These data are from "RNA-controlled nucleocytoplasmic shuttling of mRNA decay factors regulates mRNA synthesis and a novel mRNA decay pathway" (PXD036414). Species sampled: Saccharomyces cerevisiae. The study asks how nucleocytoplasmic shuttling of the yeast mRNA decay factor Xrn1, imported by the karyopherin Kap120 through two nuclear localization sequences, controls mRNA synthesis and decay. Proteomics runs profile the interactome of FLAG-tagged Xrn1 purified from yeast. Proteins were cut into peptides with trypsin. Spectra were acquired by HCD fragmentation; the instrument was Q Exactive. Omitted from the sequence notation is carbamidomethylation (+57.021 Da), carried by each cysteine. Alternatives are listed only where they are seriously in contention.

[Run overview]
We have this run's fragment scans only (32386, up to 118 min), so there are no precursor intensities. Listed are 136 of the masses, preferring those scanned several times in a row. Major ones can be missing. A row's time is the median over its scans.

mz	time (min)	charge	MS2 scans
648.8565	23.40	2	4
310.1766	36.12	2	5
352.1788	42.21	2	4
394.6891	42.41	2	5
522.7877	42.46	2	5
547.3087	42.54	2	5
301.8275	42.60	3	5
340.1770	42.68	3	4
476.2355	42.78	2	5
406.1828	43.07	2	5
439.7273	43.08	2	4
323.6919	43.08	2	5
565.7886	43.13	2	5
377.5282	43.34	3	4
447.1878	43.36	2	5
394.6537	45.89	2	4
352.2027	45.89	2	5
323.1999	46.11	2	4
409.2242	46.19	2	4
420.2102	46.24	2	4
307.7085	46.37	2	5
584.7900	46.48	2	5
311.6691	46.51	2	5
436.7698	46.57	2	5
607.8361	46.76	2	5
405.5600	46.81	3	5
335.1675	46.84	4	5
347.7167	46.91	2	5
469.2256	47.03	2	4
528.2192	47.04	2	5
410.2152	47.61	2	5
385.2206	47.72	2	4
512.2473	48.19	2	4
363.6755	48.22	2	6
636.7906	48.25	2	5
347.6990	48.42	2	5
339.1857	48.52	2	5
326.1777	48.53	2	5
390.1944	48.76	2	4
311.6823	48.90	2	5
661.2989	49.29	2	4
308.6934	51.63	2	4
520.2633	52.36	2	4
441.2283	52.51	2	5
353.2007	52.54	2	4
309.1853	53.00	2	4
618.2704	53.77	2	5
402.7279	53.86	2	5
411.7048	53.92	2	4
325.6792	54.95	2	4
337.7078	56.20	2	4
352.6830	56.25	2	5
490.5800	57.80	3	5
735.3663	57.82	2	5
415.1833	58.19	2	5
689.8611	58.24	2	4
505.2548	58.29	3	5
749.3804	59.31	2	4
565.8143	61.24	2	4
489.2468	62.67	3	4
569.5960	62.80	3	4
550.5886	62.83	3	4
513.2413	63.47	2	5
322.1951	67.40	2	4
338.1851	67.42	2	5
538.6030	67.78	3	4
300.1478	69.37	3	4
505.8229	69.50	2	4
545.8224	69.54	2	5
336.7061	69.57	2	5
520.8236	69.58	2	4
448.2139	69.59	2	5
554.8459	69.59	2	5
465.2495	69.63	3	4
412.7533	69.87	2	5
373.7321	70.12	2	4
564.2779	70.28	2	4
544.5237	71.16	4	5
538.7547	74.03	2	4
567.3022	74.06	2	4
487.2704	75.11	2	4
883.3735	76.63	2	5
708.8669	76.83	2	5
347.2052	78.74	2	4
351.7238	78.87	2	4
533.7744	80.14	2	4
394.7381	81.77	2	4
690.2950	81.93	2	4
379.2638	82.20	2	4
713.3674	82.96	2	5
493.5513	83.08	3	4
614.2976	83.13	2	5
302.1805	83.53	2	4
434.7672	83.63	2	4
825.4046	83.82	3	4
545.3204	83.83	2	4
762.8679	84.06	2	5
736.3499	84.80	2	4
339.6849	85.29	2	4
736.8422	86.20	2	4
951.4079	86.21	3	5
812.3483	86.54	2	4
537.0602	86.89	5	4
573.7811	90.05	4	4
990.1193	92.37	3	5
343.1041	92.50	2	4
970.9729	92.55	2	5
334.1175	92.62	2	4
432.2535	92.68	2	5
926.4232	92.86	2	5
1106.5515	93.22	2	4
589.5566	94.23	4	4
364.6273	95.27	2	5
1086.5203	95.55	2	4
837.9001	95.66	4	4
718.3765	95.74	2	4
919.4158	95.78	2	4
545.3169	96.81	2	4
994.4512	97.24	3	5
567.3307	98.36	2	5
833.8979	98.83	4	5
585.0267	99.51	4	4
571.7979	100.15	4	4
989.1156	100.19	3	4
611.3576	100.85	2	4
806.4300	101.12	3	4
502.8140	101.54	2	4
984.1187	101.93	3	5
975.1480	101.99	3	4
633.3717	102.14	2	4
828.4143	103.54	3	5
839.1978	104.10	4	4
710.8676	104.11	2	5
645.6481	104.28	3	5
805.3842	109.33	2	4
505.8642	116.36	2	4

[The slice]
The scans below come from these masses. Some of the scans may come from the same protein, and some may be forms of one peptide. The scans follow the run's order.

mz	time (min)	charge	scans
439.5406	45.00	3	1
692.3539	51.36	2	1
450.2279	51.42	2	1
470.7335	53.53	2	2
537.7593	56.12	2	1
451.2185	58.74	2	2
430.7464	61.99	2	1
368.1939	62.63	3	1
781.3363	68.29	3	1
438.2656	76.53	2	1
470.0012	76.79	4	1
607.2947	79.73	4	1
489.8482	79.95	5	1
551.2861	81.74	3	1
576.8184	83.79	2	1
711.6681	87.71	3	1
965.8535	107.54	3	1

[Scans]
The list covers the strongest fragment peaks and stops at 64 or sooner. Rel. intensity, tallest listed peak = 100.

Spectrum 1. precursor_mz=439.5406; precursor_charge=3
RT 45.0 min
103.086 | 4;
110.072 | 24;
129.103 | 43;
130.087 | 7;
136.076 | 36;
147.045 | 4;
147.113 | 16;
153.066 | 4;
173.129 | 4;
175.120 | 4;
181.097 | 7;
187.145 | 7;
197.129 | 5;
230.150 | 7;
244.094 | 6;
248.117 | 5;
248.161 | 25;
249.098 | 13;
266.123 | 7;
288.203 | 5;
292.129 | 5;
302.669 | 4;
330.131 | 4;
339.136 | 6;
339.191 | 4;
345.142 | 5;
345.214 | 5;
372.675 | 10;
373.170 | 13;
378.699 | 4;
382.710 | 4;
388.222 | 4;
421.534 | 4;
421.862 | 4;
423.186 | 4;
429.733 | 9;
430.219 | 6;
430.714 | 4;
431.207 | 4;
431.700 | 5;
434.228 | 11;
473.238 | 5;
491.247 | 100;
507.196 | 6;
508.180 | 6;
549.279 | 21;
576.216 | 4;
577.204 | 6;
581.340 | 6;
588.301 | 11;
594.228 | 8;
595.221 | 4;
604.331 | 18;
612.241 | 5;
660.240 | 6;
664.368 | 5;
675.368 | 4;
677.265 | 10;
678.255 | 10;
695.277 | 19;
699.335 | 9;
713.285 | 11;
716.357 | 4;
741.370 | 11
Fragment assignments: y1+ (147.113), y2+ (248.161), y4+ (434.228), y5+ (491.247), y6+ (604.331), y6++ (302.669), b2+ (266.123), b6+ (612.241), b7+ (713.285), y1-H2O+ (129.103), y1-NH3+ (130.087), y2-H2O+ (230.150), y5-H2O+ (473.238), b2-H2O+ (248.117), b2-NH3+ (249.098), b5-H2O+ (507.196), b5-NH3+ (508.180), b6-H2O+ (594.228), b7-H2O+ (695.277), internal GGE (244.094), internal GGET (345.142), immonium H (110.072)
Plausible peptides:
- QHSN(deam)GSTIGGETK: high

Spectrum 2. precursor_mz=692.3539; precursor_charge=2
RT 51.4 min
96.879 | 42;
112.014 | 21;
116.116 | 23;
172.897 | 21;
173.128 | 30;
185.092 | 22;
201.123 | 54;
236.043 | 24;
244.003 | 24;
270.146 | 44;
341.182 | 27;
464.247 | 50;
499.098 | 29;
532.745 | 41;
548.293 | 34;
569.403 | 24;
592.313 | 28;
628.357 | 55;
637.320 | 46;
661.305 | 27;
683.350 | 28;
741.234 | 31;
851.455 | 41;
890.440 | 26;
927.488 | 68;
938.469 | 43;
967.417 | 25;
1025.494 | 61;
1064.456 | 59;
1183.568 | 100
Fragment assignments: y6+ (637.320), y8+ (851.455), y9+ (938.469), y10+ (1025.494), y12+ (1183.568), b2+ (201.123), b3-H2O+ (270.146), b4-H2O+ (341.182), a2+ (173.128), precursor-H2O++ (683.350)
Plausible peptides:
- VTSASSTISNTSTK: high

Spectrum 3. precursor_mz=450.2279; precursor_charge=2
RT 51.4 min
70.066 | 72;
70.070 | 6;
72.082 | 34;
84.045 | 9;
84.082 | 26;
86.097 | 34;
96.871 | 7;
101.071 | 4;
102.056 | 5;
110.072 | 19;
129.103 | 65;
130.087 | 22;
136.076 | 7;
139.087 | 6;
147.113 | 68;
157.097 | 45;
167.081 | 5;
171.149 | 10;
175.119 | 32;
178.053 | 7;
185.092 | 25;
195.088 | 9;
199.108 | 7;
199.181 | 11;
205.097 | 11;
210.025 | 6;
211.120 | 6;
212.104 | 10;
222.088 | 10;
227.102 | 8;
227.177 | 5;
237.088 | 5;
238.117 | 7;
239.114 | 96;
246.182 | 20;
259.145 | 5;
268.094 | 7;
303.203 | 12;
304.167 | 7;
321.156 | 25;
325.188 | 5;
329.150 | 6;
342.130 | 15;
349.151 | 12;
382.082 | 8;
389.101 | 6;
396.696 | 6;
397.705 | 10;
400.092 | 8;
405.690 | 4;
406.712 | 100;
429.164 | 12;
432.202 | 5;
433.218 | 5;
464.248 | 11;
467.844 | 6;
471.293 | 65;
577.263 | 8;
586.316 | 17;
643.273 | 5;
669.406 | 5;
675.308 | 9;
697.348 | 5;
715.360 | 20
Fragment assignments: y1+ (147.113), y4+ (471.293), y5+ (586.316), y6+ (715.360), y7++ (406.712), b2+ (185.092), b4+ (429.164), y1-H2O+ (129.103), y1-NH3+ (130.087), y6-H2O+ (697.348), y7-H2O++ (397.705), b2-H2O+ (167.081), a2+ (157.097), internal PE-CO (199.108), internal PN (212.104), internal PE (227.102), internal PNI (325.188), internal PED (342.130), immonium P (70.066), immonium E-H2O (84.045), immonium K-NH3 (84.082), immonium L/I (86.097), immonium E (102.056)
Plausible peptides:
- SPEDPNIK: very high

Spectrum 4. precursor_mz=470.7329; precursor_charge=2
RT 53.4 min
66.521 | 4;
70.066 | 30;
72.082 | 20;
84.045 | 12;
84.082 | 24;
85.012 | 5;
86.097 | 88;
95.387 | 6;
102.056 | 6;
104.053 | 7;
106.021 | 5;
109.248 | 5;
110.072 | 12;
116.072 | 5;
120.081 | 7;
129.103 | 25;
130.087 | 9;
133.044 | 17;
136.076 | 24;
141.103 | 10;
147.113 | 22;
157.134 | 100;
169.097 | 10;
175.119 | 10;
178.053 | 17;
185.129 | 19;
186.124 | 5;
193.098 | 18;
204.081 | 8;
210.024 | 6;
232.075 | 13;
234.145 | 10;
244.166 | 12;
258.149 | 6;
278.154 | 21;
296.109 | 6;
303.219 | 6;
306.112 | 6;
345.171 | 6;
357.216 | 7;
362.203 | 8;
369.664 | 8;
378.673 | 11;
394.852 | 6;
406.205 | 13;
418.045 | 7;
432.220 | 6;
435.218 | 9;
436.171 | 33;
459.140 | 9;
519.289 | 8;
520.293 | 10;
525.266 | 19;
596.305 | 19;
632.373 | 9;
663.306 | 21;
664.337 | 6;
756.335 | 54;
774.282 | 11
Fragment assignments: y1+ (147.113), y2+ (234.145), y3+ (362.203), y4+ (525.266), y5+ (596.305), y6+ (756.335), y6++ (378.673), y7++ (435.218), b2+ (185.129), y1-H2O+ (129.103), y1-NH3+ (130.087), y6-H2O++ (369.664), a2+ (157.134), internal CA-CO (204.081), internal CA (232.075), immonium Q-NH3 (84.045), immonium K-NH3 (84.082), immonium L/I (86.097), immonium C(cam) (133.044), immonium Y (136.076)
Plausible peptides:
- AICAYQSK: very high

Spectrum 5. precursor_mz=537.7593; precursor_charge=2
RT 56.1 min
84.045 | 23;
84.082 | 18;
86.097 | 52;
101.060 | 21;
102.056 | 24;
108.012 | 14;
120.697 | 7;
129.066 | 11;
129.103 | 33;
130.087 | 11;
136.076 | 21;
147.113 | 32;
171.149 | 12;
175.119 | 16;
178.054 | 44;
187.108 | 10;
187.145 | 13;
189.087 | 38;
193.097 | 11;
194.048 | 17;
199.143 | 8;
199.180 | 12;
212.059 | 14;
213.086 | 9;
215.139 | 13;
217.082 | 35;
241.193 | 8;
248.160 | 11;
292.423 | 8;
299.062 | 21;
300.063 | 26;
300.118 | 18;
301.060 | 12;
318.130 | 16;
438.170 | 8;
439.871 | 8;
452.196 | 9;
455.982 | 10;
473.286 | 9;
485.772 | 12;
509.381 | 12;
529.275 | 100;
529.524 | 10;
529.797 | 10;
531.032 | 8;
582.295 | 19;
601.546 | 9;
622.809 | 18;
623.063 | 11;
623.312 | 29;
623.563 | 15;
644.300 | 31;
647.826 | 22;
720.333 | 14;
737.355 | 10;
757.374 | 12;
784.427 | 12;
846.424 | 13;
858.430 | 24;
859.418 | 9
Fragment assignments: y1+ (175.119), y4+ (529.275), y5+ (644.300), y7+ (858.430), b2+ (217.082), b3+ (318.130), b3-H2O+ (300.118), a2+ (189.087), immonium E-H2O (84.045), immonium L/I (86.097), immonium E (102.056)
Plausible peptides:
- SETLDPQER: very high

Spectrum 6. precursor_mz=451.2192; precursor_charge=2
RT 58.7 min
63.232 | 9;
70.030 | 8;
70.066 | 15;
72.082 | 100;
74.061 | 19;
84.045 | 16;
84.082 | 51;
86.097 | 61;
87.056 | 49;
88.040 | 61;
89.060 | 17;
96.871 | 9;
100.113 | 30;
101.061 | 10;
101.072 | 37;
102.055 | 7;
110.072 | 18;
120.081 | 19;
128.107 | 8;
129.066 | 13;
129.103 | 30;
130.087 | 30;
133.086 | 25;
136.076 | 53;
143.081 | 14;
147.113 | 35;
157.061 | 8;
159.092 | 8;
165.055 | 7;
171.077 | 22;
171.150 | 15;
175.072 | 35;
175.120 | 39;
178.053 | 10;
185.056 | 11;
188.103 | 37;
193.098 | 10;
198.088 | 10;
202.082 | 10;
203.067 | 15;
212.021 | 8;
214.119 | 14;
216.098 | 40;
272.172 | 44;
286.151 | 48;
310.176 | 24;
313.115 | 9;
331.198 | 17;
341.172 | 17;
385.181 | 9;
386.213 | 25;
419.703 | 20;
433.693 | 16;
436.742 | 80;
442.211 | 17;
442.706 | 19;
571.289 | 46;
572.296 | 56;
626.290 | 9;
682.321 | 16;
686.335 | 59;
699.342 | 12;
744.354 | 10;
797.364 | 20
Fragment assignments: y1+ (175.120), y2+ (272.172), y3+ (386.213), y4+ (572.296), y5+ (686.335), b2+ (216.098), b2-H2O+ (198.088), b3-NH3+ (313.115), a1+ (87.056), a2+ (188.103), precursor-H2O++ (442.211), precursor-NH3++ (442.706), immonium P (70.066), immonium T (74.061), immonium W (159.092)
Plausible peptides:
- NTNWNPR: very high

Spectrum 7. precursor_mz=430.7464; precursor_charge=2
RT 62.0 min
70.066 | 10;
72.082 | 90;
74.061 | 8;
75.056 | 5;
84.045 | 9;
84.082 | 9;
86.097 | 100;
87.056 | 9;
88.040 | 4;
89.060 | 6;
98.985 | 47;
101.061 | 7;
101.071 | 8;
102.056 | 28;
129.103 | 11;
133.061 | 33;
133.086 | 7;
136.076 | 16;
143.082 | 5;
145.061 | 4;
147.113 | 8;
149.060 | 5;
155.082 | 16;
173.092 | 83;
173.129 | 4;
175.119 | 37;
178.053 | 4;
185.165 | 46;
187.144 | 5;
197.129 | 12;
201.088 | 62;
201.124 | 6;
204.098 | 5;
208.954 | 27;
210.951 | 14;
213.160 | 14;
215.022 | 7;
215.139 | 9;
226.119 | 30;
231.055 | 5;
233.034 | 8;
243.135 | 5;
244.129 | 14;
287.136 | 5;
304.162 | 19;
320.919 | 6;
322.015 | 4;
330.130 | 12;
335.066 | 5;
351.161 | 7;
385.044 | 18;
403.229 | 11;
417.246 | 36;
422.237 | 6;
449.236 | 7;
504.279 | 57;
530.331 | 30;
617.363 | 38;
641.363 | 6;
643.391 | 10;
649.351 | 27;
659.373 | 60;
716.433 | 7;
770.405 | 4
Fragment assignments: y1+ (175.119), y2+ (304.162), y3+ (403.229), y4+ (504.279), y5+ (617.363), y6+ (716.433), b2+ (145.061), b3+ (244.129), y2-NH3+ (287.136), b3-H2O+ (226.119), precursor-NH3++ (422.237), immonium V (72.082), immonium T (74.061), immonium E-H2O (84.045), immonium L/I (86.097), immonium E (102.056)
Plausible peptides:
- GSVITVER: very high
Likely also present: AEEILER (2+, m/z 430.23): b2+ (201.088), b3+ (330.130), y3+ (417.246), y4+ (530.331), y5+ (659.373)

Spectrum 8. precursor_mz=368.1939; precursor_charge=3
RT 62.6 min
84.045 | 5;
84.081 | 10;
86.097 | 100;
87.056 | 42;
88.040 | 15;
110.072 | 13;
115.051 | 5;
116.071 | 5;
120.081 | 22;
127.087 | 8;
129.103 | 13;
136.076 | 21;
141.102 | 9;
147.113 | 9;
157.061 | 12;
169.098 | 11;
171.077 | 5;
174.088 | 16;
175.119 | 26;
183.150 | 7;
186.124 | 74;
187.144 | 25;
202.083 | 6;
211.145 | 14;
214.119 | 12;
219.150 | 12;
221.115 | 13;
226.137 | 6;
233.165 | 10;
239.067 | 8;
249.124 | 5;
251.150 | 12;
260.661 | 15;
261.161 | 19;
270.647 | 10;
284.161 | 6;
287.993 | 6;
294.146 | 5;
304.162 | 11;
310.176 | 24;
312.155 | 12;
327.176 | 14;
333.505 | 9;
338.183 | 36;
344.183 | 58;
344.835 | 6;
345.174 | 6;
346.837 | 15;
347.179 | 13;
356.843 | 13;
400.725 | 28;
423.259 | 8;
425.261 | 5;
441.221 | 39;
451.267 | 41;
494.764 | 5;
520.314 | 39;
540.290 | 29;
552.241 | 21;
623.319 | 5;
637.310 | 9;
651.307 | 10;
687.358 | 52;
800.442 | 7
Fragment assignments: y1+ (175.119), y2+ (304.162), y3+ (441.221), y3++ (221.115), y4+ (540.290), y4++ (270.647), y5+ (687.358), y5++ (344.183), y6+ (800.442), y6++ (400.725), y8++ (494.764), b2+ (202.083), a1+ (87.056), a2+ (174.088), internal IF-CO (233.165), internal IF (261.161), immonium E-H2O (84.045), immonium L/I (86.097), immonium H (110.072), immonium F (120.081)
Plausible peptides:
- NSTIFVHER: very high

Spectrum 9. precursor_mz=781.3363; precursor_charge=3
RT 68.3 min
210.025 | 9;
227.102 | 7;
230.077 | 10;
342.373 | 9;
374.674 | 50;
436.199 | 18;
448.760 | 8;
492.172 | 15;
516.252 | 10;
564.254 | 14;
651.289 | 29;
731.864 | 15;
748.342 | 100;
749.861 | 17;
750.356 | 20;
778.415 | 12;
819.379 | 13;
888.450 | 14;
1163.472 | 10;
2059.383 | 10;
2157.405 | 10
Fragment assignments: y3+ (436.199), y5+ (564.254), y6+ (651.289), y7+ (748.342), y7++ (374.674), y8+ (819.379), y11+ (1163.472), internal ND (230.077), internal FNDD (492.172)
Plausible peptides:
- VANEETDTATFNDDAPSGATCR: high

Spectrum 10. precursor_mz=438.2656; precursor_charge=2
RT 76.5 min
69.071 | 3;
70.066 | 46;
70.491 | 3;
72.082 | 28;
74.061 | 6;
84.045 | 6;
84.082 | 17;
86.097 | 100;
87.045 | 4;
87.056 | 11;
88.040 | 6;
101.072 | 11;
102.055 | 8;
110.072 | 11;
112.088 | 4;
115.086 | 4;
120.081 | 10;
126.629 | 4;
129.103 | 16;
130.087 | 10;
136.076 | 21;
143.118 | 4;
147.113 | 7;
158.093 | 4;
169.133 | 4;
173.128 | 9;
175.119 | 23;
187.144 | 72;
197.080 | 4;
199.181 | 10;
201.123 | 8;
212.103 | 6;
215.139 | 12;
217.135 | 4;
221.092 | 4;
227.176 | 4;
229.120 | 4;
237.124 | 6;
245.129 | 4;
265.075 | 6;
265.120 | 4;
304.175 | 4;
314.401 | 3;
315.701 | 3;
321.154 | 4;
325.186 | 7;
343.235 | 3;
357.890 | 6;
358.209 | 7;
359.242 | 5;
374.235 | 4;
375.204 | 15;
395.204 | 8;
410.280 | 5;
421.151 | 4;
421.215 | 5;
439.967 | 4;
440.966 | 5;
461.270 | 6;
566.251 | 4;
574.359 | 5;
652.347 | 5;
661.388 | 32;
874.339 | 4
Fragment assignments: y1+ (147.113), y3+ (374.235), y4+ (461.270), y5+ (574.359), y6+ (661.388), b2+ (215.139), y1-H2O+ (129.103), y1-NH3+ (130.087), a1+ (74.061), a2+ (187.144), immonium K-NH3 (84.082), immonium L/I (86.097), immonium N (87.056)
Plausible peptides:
- TISLSNIK: very high

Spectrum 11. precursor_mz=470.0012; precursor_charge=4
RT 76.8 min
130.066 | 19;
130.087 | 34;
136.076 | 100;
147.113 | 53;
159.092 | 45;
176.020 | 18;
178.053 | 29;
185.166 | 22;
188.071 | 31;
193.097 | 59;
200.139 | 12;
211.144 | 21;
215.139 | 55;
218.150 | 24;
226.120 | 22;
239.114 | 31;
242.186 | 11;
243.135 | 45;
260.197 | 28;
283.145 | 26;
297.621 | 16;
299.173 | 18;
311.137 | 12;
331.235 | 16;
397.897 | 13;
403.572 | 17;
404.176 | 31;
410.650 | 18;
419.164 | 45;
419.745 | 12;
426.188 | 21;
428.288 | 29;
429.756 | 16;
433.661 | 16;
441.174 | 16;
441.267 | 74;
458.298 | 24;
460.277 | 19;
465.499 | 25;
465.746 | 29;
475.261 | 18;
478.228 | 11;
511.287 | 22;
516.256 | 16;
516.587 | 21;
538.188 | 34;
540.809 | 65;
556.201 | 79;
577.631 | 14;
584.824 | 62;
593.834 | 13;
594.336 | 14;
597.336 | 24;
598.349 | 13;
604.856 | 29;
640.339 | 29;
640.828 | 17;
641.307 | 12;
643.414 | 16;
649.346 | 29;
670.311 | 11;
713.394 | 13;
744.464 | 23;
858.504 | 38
Fragment assignments: y1+ (147.113), y2+ (218.150), y3+ (331.235), y4+ (460.277), y5+ (597.336), y5++ (299.173), y7++ (419.745), y9++ (540.809), y10++ (604.856), y10+++ (403.572), y11+++ (441.267), b2+ (239.114), b4+ (441.174), b5+ (556.201), b11++ (640.828), b13+++ (516.256), b15+++ (577.631), y1-NH3+ (130.087), y2-H2O+ (200.139), y8-H2O++ (475.261), b5-H2O+ (538.188), precursor-H2O++++ (465.499), precursor-NH3++++ (465.746), b13+++ M+1 (516.587)
Plausible peptides:
- HTSDDLKLEQLHELAK: very high

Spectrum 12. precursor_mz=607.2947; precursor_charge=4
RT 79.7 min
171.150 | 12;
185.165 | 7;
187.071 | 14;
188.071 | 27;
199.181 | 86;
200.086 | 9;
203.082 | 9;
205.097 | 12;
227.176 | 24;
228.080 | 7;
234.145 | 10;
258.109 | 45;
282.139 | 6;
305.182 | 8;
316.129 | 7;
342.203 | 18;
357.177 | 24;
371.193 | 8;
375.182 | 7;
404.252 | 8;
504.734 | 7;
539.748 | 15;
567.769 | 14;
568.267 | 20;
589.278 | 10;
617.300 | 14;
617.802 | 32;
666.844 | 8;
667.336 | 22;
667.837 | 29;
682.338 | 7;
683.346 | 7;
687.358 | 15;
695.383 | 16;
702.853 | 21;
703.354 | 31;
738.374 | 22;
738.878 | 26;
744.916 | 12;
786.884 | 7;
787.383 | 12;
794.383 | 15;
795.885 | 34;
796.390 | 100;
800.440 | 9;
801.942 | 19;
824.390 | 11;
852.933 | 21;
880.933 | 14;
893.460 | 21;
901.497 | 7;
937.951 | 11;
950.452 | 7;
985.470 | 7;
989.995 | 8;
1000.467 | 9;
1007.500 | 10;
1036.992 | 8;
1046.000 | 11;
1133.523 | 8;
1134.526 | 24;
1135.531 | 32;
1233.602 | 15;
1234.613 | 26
Fragment assignments: y5+ (687.358), y6+ (800.440), y7+ (901.497), y14++ (795.885), b5++ (282.139), b6++ (375.182), b10++ (539.748), b11++ (589.278), y14-H2O++ (786.884), y14-NH3++ (787.383)
Plausible peptides:
- HRGPDWSGNAVM(ox)NSTIFVHER: high

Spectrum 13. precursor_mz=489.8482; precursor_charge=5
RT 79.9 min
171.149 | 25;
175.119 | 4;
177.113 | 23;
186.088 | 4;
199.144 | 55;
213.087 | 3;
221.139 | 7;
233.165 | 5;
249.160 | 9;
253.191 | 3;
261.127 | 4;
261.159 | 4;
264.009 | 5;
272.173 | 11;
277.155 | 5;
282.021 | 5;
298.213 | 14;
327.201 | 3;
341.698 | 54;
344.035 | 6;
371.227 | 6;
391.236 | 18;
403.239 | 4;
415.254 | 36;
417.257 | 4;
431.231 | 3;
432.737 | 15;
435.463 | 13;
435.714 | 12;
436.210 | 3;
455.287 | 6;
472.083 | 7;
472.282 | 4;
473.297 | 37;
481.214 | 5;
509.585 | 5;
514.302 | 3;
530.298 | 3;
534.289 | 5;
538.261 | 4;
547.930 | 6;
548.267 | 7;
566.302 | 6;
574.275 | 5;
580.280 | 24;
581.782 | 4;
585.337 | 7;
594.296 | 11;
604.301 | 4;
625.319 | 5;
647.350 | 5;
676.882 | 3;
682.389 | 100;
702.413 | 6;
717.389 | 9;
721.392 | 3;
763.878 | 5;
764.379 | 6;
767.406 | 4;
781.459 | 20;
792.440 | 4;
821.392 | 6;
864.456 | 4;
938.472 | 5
Fragment assignments: y3+ (417.257), y5+ (647.350), y8+ (938.472), y10++ (581.782), y14++ (763.878), y14+++ (509.585), y15++ (821.392), y15+++ (547.930), y16+++ (580.280), b2+ (261.127), b4+ (431.231), b5+ (594.296), b5-CH4SO+ (530.298), a4+ (403.239), a5+ (566.302), y15+++ M+1 (548.267), y14++ M+1 (764.379)
Plausible peptides:
- LM(ox)GLYLPDGGHLSHGYATENRK: high
Likely also present: VVVPALEPR (2+, m/z 490.30): y1+ (175.119), b2+ (199.144), y2+ (272.173), b3+ (298.213), y4+ (514.302), y5+ (585.337), y6+ (682.389), y7+ (781.459)

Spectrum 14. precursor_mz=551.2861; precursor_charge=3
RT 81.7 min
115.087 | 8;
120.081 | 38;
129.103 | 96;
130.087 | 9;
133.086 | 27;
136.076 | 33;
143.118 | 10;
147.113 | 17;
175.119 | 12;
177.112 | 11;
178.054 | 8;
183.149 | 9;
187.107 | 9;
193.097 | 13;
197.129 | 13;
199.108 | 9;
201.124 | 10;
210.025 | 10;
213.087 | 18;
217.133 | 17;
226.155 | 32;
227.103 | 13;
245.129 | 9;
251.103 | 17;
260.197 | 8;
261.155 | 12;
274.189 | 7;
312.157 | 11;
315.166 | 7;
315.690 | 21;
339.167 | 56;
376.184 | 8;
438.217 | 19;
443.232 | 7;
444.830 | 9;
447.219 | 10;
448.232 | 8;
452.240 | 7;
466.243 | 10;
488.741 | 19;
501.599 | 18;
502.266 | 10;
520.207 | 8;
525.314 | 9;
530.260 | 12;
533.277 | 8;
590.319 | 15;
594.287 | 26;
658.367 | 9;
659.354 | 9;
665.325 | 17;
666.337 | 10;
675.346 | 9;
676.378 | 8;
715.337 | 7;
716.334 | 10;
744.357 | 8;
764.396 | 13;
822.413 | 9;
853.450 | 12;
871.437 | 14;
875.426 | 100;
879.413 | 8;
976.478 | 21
Fragment assignments: y1+ (147.113), y3+ (261.155), y4+ (376.184), y5+ (447.219), y6+ (594.287), y7+ (665.325), y8+ (764.396), y9+ (879.413), y10+ (976.478), y10++ (488.741), b4+ (466.243), b6+ (676.378), y1-H2O+ (129.103), y1-NH3+ (130.087), y2-NH3+ (187.107), b2-NH3+ (213.087), b3-NH3+ (312.157), b4-H2O+ (448.232), b6-H2O+ (658.367), b6-NH3+ (659.354), b8-NH3+ (871.437), b15-H2O++ (744.357), internal PDVAF (530.260), immonium F (120.081)
Plausible peptides:
- QTVHPIPDVAFADGGK: very high

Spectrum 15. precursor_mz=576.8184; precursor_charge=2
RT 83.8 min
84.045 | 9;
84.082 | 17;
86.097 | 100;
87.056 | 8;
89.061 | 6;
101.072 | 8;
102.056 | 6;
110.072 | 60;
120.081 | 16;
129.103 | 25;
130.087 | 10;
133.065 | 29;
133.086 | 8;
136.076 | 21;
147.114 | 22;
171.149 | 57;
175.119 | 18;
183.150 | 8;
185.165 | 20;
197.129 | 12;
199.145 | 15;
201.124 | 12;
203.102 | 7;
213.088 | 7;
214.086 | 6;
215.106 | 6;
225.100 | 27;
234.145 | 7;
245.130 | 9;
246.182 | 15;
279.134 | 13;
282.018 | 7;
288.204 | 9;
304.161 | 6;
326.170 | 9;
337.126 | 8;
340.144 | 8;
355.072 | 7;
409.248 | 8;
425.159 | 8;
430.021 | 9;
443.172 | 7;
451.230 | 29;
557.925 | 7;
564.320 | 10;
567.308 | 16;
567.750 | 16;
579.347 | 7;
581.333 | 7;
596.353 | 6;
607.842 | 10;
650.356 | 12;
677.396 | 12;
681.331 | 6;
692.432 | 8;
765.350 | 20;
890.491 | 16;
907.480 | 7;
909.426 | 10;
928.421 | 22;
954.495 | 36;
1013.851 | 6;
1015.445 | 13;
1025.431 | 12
Fragment assignments: y1+ (147.114), y2+ (246.182), y3+ (409.248), y5+ (579.347), y6+ (692.432), y8+ (954.495), b2+ (199.145), y1-H2O+ (129.103), y1-NH3+ (130.087), b6-CH4SO+ (581.333), a2+ (171.149), immonium K-NH3 (84.082), immonium L/I (86.097), immonium Y (136.076)
Plausible peptides:
- VVDM(ox)LAVYVK: high

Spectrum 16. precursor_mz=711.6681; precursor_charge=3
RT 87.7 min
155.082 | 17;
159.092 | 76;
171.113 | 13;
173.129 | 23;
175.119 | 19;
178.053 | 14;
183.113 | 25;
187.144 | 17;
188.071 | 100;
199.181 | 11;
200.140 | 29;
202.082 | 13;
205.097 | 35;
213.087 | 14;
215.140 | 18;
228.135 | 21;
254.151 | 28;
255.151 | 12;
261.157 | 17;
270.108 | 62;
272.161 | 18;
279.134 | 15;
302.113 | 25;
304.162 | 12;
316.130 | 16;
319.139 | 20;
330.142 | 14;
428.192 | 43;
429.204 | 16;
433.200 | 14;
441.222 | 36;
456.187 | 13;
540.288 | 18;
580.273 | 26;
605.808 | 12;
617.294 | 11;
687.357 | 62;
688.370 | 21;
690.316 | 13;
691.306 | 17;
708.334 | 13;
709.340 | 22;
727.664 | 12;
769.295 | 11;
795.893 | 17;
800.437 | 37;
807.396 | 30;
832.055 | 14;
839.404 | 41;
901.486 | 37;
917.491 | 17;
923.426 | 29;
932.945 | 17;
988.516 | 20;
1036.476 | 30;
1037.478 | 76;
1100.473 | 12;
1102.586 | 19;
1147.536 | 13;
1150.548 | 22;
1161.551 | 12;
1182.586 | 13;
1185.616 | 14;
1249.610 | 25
Relative to scan 12, the neutral mass is about 293.17 Da lighter. Shared peaks include scan 12's y5+, y6+, y7+ and y14++.
Fragment assignments: y1+ (175.119), y2+ (304.162), y3+ (441.222), y4+ (540.288), y5+ (687.357), y6+ (800.437), y7+ (901.486), y8+ (988.516), y10+ (1249.610), y14++ (795.893), y15++ (839.404), b2+ (155.082), b3+ (270.108), b4+ (456.187), y16-H2O++ (923.426), a4+ (428.192), internal SGNA (330.142), immonium W (159.092)
Plausible peptides:
- GPDWSGNAVM(ox)NSTIFVHER: very high
Likely also present: GLTLNDVQFGDGGK (2+, m/z 710.86): b2+ (171.113), y3+ (261.157), b3+ (272.161), y6+ (580.273), y7+ (708.334), y8+ (807.396), y10+ (1036.476)

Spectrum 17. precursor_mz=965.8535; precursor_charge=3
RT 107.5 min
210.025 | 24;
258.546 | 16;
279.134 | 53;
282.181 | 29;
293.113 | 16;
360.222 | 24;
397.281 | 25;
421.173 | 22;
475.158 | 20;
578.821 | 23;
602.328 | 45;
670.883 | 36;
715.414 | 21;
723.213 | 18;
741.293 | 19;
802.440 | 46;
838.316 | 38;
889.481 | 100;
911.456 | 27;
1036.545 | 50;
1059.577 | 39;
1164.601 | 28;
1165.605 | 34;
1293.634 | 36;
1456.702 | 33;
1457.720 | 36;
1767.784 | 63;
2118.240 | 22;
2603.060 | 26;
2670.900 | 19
Fragment assignments: y4+ (360.222), y6+ (602.328), y7+ (715.414), y8+ (802.440), y9+ (889.481), y10+ (1036.545), y11+ (1164.601), y12+ (1293.634), y13+ (1456.702), b4+ (397.281), b10+ (1059.577), internal API (282.181), internal YE (293.113), internal YEQ (421.173), y11+ M+1 (1165.605)
Plausible peptides:
- IVALVNNYTAPIAVYEQFSSLNQGGVK: high

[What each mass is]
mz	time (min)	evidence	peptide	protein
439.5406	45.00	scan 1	QHSN(deam)GSTIGGETK	XRN1
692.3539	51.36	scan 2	VTSASSTISNTSTK	NOT3
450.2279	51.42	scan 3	SPEDPNIK	SSM4
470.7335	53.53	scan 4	AICAYQSK	UTP4
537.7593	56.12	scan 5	SETLDPQER	NOT3
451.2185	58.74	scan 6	NTNWNPR	POL5
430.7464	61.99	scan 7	GSVITVER	NPL3
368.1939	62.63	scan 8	NSTIFVHER	ASN2 (or a close relative)
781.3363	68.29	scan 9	VANEETDTATFNDDAPSGATCR	SSM4
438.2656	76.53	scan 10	TISLSNIK	NMA111
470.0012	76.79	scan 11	HTSDDLKLEQLHELAK	POL5
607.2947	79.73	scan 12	HRGPDWSGNAVM(ox)NSTIFVHER	ASN2
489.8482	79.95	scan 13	LM(ox)GLYLPDGGHLSHGYATENRK	SHM2
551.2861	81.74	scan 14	QTVHPIPDVAFADGGK	POM152
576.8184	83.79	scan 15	VVDM(ox)LAVYVK	POL5
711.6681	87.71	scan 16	GPDWSGNAVM(ox)NSTIFVHER	ASN2
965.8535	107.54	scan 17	IVALVNNYTAPIAVYEQFSSLNQGGVK	ALG9

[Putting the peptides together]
- Scans 2 and 5: 2 peptides of General negative regulator of transcription subunit 3 (NOT3, P06102). These scans cover residues 111-119 and 417-430 of its 836 residues.
- Scans 3 and 9: 2 peptides of ERAD-associated E3 ubiquitin-protein ligase DOA10 (SSM4, P40318). These scans cover residues 19-40 and 711-718 of its 1319 residues.
- Scans 6, 11 and 15: 3 peptides of rDNA transcriptional regulator POL5 (POL5, P39985). These scans cover residues 281-287, 515-530 and 851-860 of its 1022 residues.
- Scans 8, 12 and 16: 3 peptides of Asparagine synthetase [glutamine-hydrolyzing] 2 (ASN2, P49090). These scans cover residues 29-49 of its 572 residues. 1 of the peptides could also come from a close relative.